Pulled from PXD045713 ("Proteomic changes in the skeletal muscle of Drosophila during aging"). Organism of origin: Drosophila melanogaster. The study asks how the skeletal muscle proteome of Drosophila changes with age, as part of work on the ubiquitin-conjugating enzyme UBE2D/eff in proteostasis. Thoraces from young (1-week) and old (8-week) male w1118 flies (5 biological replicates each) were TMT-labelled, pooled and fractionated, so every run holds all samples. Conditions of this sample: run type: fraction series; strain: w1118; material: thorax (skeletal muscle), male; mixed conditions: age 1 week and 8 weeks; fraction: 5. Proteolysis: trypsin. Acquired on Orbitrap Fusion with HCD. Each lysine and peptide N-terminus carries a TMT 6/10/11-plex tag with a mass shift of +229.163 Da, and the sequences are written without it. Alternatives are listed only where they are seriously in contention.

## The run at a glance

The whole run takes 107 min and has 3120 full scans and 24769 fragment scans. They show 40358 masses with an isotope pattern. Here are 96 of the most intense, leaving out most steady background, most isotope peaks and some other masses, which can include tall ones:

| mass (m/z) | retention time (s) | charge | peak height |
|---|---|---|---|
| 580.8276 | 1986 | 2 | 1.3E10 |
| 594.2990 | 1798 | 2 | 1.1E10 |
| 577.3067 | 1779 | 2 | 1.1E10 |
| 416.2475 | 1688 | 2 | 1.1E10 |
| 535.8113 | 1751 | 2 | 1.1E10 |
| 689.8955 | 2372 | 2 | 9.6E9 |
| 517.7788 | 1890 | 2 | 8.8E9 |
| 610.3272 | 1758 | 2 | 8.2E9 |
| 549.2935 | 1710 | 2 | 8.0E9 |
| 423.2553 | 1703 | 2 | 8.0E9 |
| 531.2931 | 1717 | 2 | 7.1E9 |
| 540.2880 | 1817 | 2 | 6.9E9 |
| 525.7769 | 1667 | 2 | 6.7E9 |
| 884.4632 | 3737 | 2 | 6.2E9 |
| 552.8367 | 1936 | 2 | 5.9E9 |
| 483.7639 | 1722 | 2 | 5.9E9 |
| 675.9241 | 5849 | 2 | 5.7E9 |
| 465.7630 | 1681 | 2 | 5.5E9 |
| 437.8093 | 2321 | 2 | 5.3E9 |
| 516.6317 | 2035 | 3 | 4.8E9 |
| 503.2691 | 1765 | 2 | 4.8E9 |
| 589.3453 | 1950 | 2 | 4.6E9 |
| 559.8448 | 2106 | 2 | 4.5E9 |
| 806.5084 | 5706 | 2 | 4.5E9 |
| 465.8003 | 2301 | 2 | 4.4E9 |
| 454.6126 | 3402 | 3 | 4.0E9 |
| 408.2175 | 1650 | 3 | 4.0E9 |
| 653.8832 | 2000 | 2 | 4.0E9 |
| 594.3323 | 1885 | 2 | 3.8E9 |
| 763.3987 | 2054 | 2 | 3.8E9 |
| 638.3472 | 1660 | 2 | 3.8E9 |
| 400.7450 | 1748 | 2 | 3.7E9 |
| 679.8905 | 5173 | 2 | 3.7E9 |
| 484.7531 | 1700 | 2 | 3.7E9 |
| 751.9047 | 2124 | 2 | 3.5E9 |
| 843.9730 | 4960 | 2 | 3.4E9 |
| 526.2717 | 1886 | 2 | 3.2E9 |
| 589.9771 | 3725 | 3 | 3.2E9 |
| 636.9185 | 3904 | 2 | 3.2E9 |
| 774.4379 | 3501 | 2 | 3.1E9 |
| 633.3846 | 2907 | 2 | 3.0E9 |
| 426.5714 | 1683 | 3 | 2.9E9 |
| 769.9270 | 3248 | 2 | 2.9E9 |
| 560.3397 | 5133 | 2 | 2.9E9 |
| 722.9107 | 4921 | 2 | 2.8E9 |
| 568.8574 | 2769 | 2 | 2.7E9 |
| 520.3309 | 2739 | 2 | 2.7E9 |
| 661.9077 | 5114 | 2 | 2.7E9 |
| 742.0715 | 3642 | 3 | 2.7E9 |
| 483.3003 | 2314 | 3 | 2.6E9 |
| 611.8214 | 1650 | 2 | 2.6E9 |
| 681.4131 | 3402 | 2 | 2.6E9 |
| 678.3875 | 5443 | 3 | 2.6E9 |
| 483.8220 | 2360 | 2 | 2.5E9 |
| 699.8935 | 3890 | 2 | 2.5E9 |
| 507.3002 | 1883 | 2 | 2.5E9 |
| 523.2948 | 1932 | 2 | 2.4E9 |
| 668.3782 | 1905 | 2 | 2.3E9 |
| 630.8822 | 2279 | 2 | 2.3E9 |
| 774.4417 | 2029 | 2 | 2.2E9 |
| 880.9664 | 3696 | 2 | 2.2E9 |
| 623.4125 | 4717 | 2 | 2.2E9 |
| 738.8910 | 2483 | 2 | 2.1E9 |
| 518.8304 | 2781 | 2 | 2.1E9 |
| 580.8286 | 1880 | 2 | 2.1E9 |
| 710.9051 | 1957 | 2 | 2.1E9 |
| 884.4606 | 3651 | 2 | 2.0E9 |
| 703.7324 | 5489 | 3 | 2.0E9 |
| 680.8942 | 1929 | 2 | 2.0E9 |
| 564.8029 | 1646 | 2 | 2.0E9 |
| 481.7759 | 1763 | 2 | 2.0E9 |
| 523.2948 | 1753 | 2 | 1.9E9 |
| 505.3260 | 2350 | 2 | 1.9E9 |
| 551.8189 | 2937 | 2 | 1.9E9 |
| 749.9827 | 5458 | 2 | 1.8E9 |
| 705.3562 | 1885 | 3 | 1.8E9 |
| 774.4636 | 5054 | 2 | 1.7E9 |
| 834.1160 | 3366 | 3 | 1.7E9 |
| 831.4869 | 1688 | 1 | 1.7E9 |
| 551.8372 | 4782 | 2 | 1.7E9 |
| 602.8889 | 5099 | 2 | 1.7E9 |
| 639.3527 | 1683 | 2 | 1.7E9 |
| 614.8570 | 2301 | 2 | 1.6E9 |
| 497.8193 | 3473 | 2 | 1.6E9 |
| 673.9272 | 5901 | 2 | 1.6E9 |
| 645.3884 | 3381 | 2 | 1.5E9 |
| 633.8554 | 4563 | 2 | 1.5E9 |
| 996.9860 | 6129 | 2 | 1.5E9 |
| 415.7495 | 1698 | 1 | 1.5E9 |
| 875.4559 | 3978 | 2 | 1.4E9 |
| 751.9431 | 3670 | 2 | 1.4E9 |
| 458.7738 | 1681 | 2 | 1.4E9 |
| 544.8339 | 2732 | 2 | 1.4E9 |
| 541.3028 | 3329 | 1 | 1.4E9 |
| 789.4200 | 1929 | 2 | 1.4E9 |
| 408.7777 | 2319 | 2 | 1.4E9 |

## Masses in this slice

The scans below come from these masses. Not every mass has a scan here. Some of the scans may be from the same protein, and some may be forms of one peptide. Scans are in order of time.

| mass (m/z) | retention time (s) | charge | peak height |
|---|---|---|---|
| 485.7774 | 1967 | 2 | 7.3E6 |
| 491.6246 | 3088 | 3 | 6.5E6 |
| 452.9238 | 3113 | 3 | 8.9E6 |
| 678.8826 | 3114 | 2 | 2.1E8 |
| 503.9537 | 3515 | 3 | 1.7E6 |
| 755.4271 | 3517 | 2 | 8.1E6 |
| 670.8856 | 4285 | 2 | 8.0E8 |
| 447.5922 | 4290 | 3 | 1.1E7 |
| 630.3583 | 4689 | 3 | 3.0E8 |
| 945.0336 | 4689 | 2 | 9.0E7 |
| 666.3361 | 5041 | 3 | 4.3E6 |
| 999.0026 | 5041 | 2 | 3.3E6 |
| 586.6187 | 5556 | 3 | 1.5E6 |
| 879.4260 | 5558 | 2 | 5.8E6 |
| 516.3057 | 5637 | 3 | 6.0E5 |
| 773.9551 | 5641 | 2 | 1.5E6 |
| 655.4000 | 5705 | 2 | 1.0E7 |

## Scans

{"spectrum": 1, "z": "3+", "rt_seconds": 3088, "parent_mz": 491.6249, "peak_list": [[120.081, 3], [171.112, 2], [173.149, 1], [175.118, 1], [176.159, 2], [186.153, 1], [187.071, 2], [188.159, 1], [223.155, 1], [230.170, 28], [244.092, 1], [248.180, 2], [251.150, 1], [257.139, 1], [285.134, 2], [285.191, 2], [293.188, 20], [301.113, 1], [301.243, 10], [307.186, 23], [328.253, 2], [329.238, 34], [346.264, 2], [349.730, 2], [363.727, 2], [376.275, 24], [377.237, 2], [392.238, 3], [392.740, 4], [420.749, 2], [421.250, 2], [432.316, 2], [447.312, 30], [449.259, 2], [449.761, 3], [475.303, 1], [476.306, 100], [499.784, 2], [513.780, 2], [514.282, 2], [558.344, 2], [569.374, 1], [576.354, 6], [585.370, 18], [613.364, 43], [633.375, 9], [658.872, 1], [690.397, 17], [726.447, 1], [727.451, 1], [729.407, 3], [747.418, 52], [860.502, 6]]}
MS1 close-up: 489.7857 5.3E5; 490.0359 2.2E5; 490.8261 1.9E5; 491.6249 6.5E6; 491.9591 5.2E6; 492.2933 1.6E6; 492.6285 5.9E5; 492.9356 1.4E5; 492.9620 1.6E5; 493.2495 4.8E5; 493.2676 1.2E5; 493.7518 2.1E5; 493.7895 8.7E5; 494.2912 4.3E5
Interpreted peaks: [(120.081, "Imm-F"), (171.112, "int LG"), (187.071, "int GE"), (223.155, "int HL-CO"), (230.170, "intact tag"), (244.092, "int GGE"), (251.150, "int HL"), (257.139, "int FH-CO"), (285.134, "int FH"), (301.113, "int GGGE"), (301.243, "a1"), (307.186, "b3^2"), (329.238, "b1"), (363.727, "b4^2"), (376.275, "y1"), (392.238, "b5^2"), (420.749, "b6^2"), (447.312, "y2"), (449.259, "b7^2"), (476.306, "b2"), (513.780, "b8^2"), (558.344, "y3-H2O"), (576.354, "y3"), (585.370, "a3"), (613.364, "b3"), (633.375, "y4"), (690.397, "y5"), (726.447, "b4"), (729.407, "y6-H2O"), (747.418, "y6"), (860.502, "y7")]
Candidate sequences: {"VFHLGGGEAK": "99%"}
Source protein: Sterile20-like kinase, isoform B (Slik, Q9W179)

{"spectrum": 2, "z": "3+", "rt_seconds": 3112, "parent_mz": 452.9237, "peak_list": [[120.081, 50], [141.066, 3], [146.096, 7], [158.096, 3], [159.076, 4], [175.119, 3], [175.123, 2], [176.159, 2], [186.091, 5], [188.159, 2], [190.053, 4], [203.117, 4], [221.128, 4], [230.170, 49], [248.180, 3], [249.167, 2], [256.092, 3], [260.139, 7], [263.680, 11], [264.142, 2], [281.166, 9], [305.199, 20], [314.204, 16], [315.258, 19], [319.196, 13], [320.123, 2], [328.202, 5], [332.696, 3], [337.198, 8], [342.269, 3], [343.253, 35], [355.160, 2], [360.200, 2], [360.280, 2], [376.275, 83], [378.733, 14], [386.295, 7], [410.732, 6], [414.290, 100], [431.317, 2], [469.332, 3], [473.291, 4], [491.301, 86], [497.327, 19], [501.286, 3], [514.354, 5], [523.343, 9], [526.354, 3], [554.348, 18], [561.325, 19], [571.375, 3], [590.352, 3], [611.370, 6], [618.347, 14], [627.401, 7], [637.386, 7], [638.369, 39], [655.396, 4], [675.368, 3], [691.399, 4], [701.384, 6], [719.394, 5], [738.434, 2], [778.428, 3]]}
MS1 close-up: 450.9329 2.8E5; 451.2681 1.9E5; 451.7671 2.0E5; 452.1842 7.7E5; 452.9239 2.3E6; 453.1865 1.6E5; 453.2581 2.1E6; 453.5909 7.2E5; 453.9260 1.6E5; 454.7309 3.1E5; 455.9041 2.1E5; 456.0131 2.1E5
Interpreted peaks: [(120.081, "Imm-F"), (141.066, "int GT-H2O"), (159.076, "int GT"), (230.170, "intact tag"), (315.258, "a1"), (343.253, "b1"), (376.275, "y1"), (386.295, "a2"), (414.290, "b2"), (473.291, "y2-H2O"), (491.301, "y2"), (497.327, "b3-CH4SO"), (554.348, "b4-CH4SO"), (561.325, "b3"), (590.352, "a4"), (618.347, "b4"), (638.369, "y3"), (655.396, "b5-CH4SO"), (691.399, "a5"), (701.384, "b5-H2O"), (719.394, "b5"), (778.428, "y5-H2O")]
Candidate sequences: {"IAM[+15.9949]GTFDK": "99%"}
Source protein: Medium-chain specific acyl-CoA dehydrogenase, mitochondrial (Mcad, Q9VSA3)

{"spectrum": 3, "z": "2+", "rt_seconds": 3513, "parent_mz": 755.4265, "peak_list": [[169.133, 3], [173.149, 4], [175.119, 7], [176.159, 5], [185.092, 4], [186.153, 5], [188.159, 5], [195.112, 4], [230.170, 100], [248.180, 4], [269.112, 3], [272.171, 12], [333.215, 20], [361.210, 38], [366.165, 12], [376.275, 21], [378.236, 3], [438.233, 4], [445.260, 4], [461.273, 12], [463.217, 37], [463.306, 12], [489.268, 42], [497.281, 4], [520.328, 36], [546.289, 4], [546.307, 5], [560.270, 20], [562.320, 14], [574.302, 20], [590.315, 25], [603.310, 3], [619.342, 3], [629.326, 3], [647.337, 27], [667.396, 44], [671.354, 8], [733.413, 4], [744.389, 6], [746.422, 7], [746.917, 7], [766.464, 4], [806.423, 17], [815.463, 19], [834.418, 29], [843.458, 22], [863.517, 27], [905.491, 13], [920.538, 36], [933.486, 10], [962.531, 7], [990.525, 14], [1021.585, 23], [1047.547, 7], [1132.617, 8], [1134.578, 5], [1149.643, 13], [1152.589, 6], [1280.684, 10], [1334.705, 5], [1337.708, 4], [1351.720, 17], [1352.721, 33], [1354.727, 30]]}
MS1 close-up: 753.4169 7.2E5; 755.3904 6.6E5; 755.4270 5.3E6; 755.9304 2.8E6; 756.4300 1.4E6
Interpreted peaks: [(230.170, "intact tag"), (333.215, "a1"), (361.210, "b1"), (376.275, "y1"), (461.273, "a2"), (463.306, "y2"), (489.268, "b2"), (520.328, "y3"), (562.320, "a3"), (590.315, "b3"), (619.342, "a4"), (629.326, "b4-H2O"), (647.337, "b4"), (667.396, "y4"), (744.389, "b5"), (746.422, "p-H2O^2"), (746.917, "p-NH3^2"), (766.464, "y5"), (815.463, "a6"), (843.458, "b6"), (863.517, "y6"), (920.538, "y7"), (962.531, "a7"), (990.525, "b7"), (1021.585, "y8"), (1047.547, "b8"), (1132.617, "y9-NH3"), (1134.578, "b9"), (1149.643, "y9")]
Candidate sequences: {"MQTGPVFGSK": "99%"}
Source protein: RE50040p (Dmel\CG5510, Q9VCC2)

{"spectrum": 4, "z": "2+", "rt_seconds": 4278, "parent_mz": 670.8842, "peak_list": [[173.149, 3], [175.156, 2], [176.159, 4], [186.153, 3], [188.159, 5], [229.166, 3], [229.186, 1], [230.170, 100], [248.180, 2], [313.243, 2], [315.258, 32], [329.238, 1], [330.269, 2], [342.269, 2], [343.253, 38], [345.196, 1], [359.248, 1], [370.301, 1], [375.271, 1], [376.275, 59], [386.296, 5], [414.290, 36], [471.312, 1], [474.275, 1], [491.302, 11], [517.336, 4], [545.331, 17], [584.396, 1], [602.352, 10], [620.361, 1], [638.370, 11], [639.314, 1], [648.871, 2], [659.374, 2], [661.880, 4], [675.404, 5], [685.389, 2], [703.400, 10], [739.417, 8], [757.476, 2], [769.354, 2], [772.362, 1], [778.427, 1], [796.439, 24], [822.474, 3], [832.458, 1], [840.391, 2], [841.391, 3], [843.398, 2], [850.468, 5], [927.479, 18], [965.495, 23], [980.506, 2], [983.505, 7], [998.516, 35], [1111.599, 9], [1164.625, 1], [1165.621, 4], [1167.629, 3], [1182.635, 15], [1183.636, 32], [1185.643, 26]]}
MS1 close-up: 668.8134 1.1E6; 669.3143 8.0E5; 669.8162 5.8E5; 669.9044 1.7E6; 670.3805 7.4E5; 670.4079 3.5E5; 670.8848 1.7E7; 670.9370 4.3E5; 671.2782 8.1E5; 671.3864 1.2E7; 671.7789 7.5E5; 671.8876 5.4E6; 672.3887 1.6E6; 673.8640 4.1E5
Compared with scan 2, the neutral mass is about 16.00 Da lighter. Shared peaks include scan 2's b1, b2, y1, y2 and y3. Moved by the same mass: scan 2's b3 to 545.331, b4 to 602.352, b5 to 703.400.
Interpreted peaks: [(230.170, "intact tag"), (315.258, "a1"), (343.253, "b1"), (359.248, "y1-NH3"), (376.275, "y1"), (386.296, "a2"), (414.290, "b2"), (474.275, "y2-NH3"), (491.302, "y2"), (517.336, "a3"), (545.331, "b3"), (602.352, "b4"), (620.361, "y3-H2O"), (638.370, "y3"), (661.880, "p-H2O^2"), (675.404, "a5"), (685.389, "b5-H2O"), (703.400, "b5"), (739.417, "y4"), (778.427, "y5-H2O"), (796.439, "y5"), (822.474, "a6"), (832.458, "b6-H2O"), (850.468, "b6"), (927.479, "y6"), (965.495, "b7"), (980.506, "y7-H2O"), (998.516, "y7")]
Candidate sequences: {"IAMGTFDK": "99%"}
Source protein: Medium-chain specific acyl-CoA dehydrogenase, mitochondrial (Mcad, Q9VSA3)

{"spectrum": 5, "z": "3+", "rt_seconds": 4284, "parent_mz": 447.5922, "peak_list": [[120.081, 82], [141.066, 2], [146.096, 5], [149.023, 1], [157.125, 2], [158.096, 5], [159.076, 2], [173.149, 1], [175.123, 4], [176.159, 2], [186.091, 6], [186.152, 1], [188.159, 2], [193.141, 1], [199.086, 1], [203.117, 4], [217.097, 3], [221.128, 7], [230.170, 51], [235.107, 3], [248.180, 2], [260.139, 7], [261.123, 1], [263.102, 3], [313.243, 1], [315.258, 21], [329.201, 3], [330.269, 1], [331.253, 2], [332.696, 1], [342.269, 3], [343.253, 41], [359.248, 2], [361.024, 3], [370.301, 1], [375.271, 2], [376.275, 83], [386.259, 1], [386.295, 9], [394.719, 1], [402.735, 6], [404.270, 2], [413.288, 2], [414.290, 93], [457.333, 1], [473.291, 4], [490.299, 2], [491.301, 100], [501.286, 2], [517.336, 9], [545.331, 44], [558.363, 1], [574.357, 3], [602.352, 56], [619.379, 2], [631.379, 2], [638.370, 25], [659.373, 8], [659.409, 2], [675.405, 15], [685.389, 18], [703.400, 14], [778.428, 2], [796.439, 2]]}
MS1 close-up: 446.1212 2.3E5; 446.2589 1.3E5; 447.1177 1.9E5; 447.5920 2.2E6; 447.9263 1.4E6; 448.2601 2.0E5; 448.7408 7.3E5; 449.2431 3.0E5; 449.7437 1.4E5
The same neutral mass as scan 4, in a different charge state and at about the same time. The peaks in common include that scan's b2, b3, b4, b5, y1, y2, y3 and y5.
Interpreted peaks: [(120.081, "Imm-F"), (141.066, "int GT-H2O"), (159.076, "int GT"), (230.170, "intact tag"), (235.107, "int FD-CO"), (263.102, "int FD"), (315.258, "a1"), (343.253, "b1"), (359.248, "y1-NH3"), (376.275, "y1"), (386.295, "a2"), (414.290, "b2"), (473.291, "y2-H2O"), (491.301, "y2"), (517.336, "a3"), (545.331, "b3"), (574.357, "a4"), (602.352, "b4"), (638.370, "y3"), (675.405, "a5"), (685.389, "b5-H2O"), (703.400, "b5"), (778.428, "y5-H2O"), (796.439, "y5")]
Candidate sequences: {"IAMGTFDK": "99%"}
Source protein: Medium-chain specific acyl-CoA dehydrogenase, mitochondrial (Mcad, Q9VSA3)

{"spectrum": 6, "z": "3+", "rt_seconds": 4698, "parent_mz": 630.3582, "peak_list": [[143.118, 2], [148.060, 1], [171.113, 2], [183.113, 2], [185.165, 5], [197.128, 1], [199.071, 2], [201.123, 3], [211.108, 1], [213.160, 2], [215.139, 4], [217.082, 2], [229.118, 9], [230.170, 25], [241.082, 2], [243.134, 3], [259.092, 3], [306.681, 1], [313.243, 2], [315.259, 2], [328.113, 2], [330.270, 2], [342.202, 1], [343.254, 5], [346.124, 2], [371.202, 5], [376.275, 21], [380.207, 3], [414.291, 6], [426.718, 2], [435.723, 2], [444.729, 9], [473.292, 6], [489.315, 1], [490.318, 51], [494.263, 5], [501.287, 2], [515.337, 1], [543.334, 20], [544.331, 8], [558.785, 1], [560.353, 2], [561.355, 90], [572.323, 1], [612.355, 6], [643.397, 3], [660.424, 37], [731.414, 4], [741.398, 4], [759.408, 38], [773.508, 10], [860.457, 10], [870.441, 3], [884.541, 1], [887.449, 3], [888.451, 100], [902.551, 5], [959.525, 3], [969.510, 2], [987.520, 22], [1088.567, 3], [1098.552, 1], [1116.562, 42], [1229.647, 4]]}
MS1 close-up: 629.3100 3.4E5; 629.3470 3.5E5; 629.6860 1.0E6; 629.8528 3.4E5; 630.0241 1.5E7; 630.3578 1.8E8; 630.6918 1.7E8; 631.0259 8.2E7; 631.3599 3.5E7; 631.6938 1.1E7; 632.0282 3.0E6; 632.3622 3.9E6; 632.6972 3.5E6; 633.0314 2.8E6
Interpreted peaks: [(143.118, "int VA-CO"), (171.113, "int VA"), (185.165, "int LV-CO"), (199.071, "int ES-H2O"), (201.123, "int EV-CO"), (211.108, "int EV-H2O"), (213.160, "int LV"), (215.139, "int EL-CO"), (217.082, "int ES"), (229.118, "int EV"), (230.170, "intact tag"), (241.082, "int EE-H2O"), (243.134, "int EL"), (259.092, "int EE"), (315.259, "a1"), (328.113, "int ESE-H2O"), (342.202, "int VEL"), (343.254, "b1"), (346.124, "int ESE"), (376.275, "y1"), (414.291, "b2"), (473.292, "y2-NH3"), (490.318, "y2"), (515.337, "a3"), (543.334, "b3"), (544.331, "y3-NH3"), (561.355, "y3"), (612.355, "b4-H2O"), (643.397, "y4-NH3"), (660.424, "y4"), (731.414, "a5"), (741.398, "b5-H2O"), (759.408, "b5"), (773.508, "y5"), (860.457, "a6"), (870.441, "b6-H2O"), (884.541, "y6-H2O"), (888.451, "b6"), (902.551, "y6"), (959.525, "a7"), (969.510, "b7-H2O"), (987.520, "b7"), (1088.567, "a8"), (1098.552, "b8-H2O"), (1116.562, "b8"), (1229.647, "b9")]
Candidate sequences: {"LAESEEVELVANK": "99%"}
Source protein: Innexin inx2 (Inx2, Q9V427)

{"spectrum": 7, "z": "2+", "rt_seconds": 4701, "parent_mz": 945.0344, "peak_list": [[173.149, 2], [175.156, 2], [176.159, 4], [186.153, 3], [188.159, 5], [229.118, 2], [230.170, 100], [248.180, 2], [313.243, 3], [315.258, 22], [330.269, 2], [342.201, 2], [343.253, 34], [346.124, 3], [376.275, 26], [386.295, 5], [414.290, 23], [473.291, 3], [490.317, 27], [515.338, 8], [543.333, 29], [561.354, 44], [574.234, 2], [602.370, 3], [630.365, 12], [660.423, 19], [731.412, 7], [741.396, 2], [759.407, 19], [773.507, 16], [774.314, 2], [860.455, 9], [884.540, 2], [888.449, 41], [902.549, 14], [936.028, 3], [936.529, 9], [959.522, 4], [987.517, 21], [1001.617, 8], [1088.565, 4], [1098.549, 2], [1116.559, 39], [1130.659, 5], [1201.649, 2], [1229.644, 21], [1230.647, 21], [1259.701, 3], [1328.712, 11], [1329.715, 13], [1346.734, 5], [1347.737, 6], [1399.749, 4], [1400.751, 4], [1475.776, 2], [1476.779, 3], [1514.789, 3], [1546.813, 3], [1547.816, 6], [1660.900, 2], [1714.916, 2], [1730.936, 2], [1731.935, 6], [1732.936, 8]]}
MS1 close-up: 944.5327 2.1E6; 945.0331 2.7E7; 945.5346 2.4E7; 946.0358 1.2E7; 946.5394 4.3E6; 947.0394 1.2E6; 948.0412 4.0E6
The same neutral mass as scan 6, in a different charge state and at about the same time. The peaks in common include that scan's b8, b9, y1, y2, y3, y4, y5 and y6.
Interpreted peaks: [(229.118, "int EV"), (230.170, "intact tag"), (315.258, "a1"), (342.201, "int VEL"), (343.253, "b1"), (346.124, "int ESE"), (376.275, "y1"), (386.295, "a2"), (414.290, "b2"), (473.291, "y2-NH3"), (490.317, "y2"), (515.338, "a3"), (543.333, "b3"), (561.354, "y3"), (602.370, "a4"), (630.365, "b4"), (660.423, "y4"), (731.412, "a5"), (741.396, "b5-H2O"), (759.407, "b5"), (773.507, "y5"), (860.455, "a6"), (884.540, "y6-H2O"), (888.449, "b6"), (902.549, "y6"), (936.028, "p-H2O^2"), (936.529, "p-NH3^2"), (959.522, "a7"), (987.517, "b7"), (1001.617, "y7"), (1088.565, "a8"), (1098.549, "b8-H2O"), (1116.559, "b8"), (1130.659, "y8"), (1201.649, "a9"), (1229.644, "b9"), (1230.647, "b9 M+1"), (1259.701, "y9"), (1328.712, "b10"), (1329.715, "y10-NH3"), (1346.734, "y10"), (1347.737, "y10 M+1"), (1399.749, "b11"), (1400.751, "b11 M+1"), (1475.776, "y11"), (1476.779, "y11 M+1"), (1546.813, "y12"), (1547.816, "y12 M+1")]
Candidate sequences: {"LAESEEVELVANK": "99%"}
Source protein: Innexin inx2 (Inx2, Q9V427)

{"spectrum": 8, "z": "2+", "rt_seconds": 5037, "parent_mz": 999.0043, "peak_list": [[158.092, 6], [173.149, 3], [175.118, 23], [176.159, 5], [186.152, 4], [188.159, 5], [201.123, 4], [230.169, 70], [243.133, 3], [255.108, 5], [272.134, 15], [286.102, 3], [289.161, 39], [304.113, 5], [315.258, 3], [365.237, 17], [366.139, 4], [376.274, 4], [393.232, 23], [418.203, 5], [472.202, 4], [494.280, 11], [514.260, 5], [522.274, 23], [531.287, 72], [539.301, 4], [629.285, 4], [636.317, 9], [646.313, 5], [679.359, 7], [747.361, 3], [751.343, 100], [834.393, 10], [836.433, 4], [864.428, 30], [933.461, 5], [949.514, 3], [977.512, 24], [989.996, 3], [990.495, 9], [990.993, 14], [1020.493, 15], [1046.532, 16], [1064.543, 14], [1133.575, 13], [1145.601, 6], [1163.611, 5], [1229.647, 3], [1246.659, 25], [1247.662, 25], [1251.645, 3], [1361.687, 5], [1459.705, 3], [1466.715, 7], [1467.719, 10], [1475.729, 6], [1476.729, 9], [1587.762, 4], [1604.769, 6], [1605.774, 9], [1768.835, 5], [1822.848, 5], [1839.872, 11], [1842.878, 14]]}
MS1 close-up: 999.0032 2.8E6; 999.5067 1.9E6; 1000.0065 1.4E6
Interpreted peaks: [(158.092, "y1-NH3"), (175.118, "y1"), (201.123, "int LS"), (230.169, "intact tag"), (243.133, "int LE"), (272.134, "y2-NH3"), (286.102, "int STD-H2O"), (289.161, "y2"), (304.113, "int STD"), (365.237, "a1"), (393.232, "b1"), (418.203, "y3"), (472.202, "int ENDI"), (494.280, "a2"), (514.260, "y4-NH3"), (522.274, "b2"), (531.287, "y4"), (629.285, "y5-NH3"), (636.317, "b3"), (646.313, "y5"), (747.361, "y6"), (751.343, "b4"), (834.393, "y7"), (836.433, "a5"), (864.428, "b5"), (933.461, "y8"), (949.514, "a6"), (977.512, "b6"), (989.996, "p-H2O^2"), (990.495, "p-NH3^2"), (990.993, "p-NH3^2 M+1"), (1020.493, "y9"), (1046.532, "b7-H2O"), (1064.543, "b7"), (1133.575, "y10"), (1145.601, "b8-H2O"), (1163.611, "b8"), (1246.659, "y11"), (1247.662, "y11 M+1"), (1361.687, "y12"), (1466.715, "b11"), (1467.719, "b11 M+1"), (1475.729, "y13"), (1476.729, "y13 M+1"), (1604.769, "y14"), (1605.774, "y14 M+1")]
Candidate sequences: {"YENDILSVSTDLENR": "99%"}
Source protein: RE50040p (Dmel\CG5510, Q9VCC2)

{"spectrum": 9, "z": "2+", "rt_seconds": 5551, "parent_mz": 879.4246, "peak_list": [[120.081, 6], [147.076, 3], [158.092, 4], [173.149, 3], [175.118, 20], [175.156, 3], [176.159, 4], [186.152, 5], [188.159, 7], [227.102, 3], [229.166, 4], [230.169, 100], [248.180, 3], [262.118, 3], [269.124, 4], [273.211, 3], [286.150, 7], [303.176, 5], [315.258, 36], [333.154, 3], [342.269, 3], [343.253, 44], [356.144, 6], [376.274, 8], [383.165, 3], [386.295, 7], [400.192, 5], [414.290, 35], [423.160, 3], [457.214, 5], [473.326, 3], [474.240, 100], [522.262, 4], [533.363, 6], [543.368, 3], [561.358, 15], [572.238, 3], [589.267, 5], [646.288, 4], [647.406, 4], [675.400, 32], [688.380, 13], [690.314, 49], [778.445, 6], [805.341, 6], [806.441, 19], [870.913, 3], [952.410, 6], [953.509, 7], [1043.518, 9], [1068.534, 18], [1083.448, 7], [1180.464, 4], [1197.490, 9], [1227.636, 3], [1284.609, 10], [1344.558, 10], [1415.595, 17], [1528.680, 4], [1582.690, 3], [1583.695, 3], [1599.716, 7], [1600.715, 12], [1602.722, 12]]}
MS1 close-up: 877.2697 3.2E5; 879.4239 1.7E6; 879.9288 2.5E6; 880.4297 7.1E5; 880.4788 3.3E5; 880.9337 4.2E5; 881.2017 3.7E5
Interpreted peaks: [(120.081, "Imm-F"), (158.092, "y1-NH3"), (175.118, "y1"), (230.169, "intact tag"), (262.118, "int FN"), (286.150, "y2-NH3"), (303.176, "y2"), (315.258, "a1"), (333.154, "int AFN"), (343.253, "b1"), (386.295, "a2"), (400.192, "y3-NH3"), (414.290, "b2"), (457.214, "y4-NH3"), (474.240, "y4"), (533.363, "a3"), (561.358, "b3"), (572.238, "y5-NH3"), (589.267, "y5"), (647.406, "a4"), (675.400, "b4"), (690.314, "y6"), (778.445, "a5"), (805.341, "y7"), (806.441, "b5"), (870.913, "p-NH3^2"), (952.410, "y8"), (953.509, "b6"), (1068.534, "b7"), (1083.448, "y9"), (1180.464, "y10-NH3"), (1197.490, "y10"), (1284.609, "b9"), (1344.558, "y11"), (1415.595, "y12")]
Candidate sequences: {"IAFNMFDTDGNQR": "99%"}
Source protein: Mitochondrial calcium uptake 3, isoform D (MICU3, A0A0B4KHF1)

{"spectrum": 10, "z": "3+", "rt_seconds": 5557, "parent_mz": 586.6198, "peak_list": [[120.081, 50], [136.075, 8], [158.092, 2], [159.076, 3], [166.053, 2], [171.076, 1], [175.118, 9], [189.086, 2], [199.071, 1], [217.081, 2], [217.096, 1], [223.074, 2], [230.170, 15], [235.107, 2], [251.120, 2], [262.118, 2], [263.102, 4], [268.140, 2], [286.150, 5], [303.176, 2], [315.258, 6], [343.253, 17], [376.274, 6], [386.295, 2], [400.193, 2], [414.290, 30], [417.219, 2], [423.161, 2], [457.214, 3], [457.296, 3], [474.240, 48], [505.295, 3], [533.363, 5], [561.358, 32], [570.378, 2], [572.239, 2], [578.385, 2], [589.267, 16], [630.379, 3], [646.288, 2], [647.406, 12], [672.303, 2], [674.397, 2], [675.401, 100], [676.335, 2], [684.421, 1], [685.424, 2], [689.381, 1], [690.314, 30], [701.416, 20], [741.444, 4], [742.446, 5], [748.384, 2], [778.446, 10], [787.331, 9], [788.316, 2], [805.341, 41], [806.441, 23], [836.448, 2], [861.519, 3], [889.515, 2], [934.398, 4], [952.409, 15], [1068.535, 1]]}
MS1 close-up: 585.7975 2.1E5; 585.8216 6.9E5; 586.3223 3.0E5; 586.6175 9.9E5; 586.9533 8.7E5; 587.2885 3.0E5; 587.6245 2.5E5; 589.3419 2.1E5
The same neutral mass as scan 9, in a different charge state and at about the same time. Recurring here: scan 9's b7, y1, y2, y4, y5, y6, y7 and y8.
Interpreted peaks: [(120.081, "Imm-F"), (158.092, "y1-NH3"), (175.118, "y1"), (189.086, "int DT-CO"), (199.071, "int DT-H2O"), (217.081, "int DT"), (230.170, "intact tag"), (235.107, "int FD-CO"), (262.118, "int FN"), (263.102, "int FD"), (286.150, "y2-NH3"), (303.176, "y2"), (315.258, "a1"), (343.253, "b1"), (386.295, "a2"), (400.193, "y3-NH3"), (414.290, "b2"), (417.219, "y3"), (457.214, "y4-NH3"), (474.240, "y4"), (533.363, "a3"), (561.358, "b3"), (572.239, "y5-NH3"), (589.267, "y5"), (647.406, "a4"), (672.303, "y6-H2O"), (675.401, "b4"), (690.314, "y6"), (778.446, "a5"), (787.331, "y7-H2O"), (788.316, "y7-NH3"), (805.341, "y7"), (806.441, "b5"), (934.398, "y8-H2O"), (952.409, "y8"), (1068.535, "b7")]
Candidate sequences: {"IAFNMFDTDGNQR": "99%"}
Source protein: Mitochondrial calcium uptake 3, isoform D (MICU3, A0A0B4KHF1)

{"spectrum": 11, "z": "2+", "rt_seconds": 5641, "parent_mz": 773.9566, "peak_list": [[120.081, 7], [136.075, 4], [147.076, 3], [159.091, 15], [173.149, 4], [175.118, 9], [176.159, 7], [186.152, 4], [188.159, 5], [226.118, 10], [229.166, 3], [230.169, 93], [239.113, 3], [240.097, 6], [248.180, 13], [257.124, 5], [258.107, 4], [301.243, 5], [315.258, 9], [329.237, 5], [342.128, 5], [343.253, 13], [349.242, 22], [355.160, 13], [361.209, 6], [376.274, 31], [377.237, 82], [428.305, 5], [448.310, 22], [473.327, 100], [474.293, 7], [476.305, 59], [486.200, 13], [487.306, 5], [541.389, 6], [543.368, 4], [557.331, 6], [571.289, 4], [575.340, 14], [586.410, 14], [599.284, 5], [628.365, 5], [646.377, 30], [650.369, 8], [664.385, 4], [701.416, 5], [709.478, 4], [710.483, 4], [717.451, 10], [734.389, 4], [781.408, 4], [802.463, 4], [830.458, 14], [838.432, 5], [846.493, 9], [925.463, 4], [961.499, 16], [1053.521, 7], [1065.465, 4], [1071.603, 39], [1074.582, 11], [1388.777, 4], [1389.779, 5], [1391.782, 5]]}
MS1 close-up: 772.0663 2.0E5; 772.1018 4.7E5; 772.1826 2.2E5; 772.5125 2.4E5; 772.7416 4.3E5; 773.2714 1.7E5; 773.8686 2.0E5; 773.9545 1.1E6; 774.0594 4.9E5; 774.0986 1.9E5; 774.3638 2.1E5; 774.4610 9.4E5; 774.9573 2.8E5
Interpreted peaks: [(120.081, "Imm-F"), (226.118, "int PQ"), (230.169, "intact tag"), (240.097, "int QE-H2O"), (258.107, "int QE"), (349.242, "a1"), (355.160, "int PQE"), (376.274, "y1"), (377.237, "b1"), (448.310, "a2"), (473.327, "y2"), (476.305, "b2"), (486.200, "int PQEM"), (586.410, "y3"), (599.284, "int PQEML"), (701.416, "b4"), (717.451, "y4"), (802.463, "a5"), (830.458, "b5"), (846.493, "y5"), (961.499, "b6"), (1071.603, "y7"), (1074.582, "b7")]
Candidate sequences: {"FVPQEMLPK": "99%"}
Source protein: RH74717p (CG11550, Q4V5F0)

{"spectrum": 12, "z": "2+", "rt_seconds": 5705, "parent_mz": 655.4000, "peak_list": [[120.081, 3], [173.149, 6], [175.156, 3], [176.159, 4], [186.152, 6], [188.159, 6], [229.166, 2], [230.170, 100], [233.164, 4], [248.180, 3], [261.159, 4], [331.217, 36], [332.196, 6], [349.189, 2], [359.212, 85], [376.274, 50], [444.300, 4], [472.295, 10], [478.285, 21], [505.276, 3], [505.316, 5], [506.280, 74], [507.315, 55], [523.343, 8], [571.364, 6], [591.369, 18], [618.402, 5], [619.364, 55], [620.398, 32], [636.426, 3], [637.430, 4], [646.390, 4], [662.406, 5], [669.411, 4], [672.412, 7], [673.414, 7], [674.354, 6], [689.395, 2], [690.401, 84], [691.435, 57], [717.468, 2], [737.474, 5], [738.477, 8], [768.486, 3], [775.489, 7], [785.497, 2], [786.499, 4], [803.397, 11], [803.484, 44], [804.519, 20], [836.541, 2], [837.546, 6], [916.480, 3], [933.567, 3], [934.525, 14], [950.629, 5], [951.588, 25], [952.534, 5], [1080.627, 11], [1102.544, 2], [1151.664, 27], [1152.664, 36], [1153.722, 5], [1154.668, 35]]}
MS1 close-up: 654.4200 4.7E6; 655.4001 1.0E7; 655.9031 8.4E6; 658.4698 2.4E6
Interpreted peaks: [(120.081, "Imm-F"), (230.170, "intact tag"), (233.164, "int FI-CO"), (261.159, "int FI"), (331.217, "a1"), (332.196, "int FIA"), (359.212, "b1"), (376.274, "y1"), (478.285, "a2"), (506.280, "b2"), (507.315, "y2"), (591.369, "a3"), (619.364, "b3"), (620.398, "y3"), (646.390, "p-H2O^2"), (662.406, "a4"), (690.401, "b4"), (691.435, "y4"), (775.489, "a5"), (803.484, "b5"), (804.519, "y5"), (934.525, "b6"), (951.588, "y6")]
Candidate sequences: {"EFIAIMK": "99%"}
Source protein: Mitochondrial calcium uptake 3, isoform D (MICU3, A0A0B4KHF1)
Apparently also in the isolation window: EIVTIFK [z=2] - b2 472.295, y2 523.343, b3 571.364, y3 636.426, b4 672.412, y4 737.474, b5 785.497, y5 836.541

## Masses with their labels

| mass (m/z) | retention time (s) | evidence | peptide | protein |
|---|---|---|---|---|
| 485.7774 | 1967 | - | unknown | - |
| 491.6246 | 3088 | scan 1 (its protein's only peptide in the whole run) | VFHLGGGEAK | Slik (rests on one peptide) |
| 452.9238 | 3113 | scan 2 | IAM[+15.9949]GTFDK | Mcad |
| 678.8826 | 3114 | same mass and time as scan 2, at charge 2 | IAM[+15.9949]GTFDK | Mcad |
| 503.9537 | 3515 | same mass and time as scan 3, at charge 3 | MQTGPVFGSK | RE50040p (Q9VCC2) |
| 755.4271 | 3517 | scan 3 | MQTGPVFGSK | RE50040p (Q9VCC2) |
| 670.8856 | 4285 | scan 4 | IAMGTFDK | Mcad |
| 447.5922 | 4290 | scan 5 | IAMGTFDK | Mcad |
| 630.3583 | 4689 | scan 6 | LAESEEVELVANK | Inx2 |
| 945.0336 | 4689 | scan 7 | LAESEEVELVANK | Inx2 |
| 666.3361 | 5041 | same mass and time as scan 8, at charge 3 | YENDILSVSTDLENR | RE50040p (Q9VCC2) |
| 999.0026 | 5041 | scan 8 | YENDILSVSTDLENR | RE50040p (Q9VCC2) |
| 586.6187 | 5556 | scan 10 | IAFNMFDTDGNQR | MICU3 |
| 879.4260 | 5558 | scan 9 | IAFNMFDTDGNQR | MICU3 |
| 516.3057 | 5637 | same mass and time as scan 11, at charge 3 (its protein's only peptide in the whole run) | FVPQEMLPK | RH74717p (Q4V5F0) (rests on one peptide) |
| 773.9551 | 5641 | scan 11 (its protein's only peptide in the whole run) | FVPQEMLPK | RH74717p (Q4V5F0) (rests on one peptide) |
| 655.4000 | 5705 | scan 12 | EFIAIMK | MICU3 |

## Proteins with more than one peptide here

- Scans 3 and 8: 2 peptides of RE50040p (Dmel\CG5510, Q9VCC2). These scans cover residues 121-130 and 199-213 of its 329 residues.
- Scans 9, 10 and 12: 2 peptides of Mitochondrial calcium uptake 3, isoform D (MICU3, A0A0B4KHF1). These scans cover residues 194-206 and 465-471 of its 524 residues.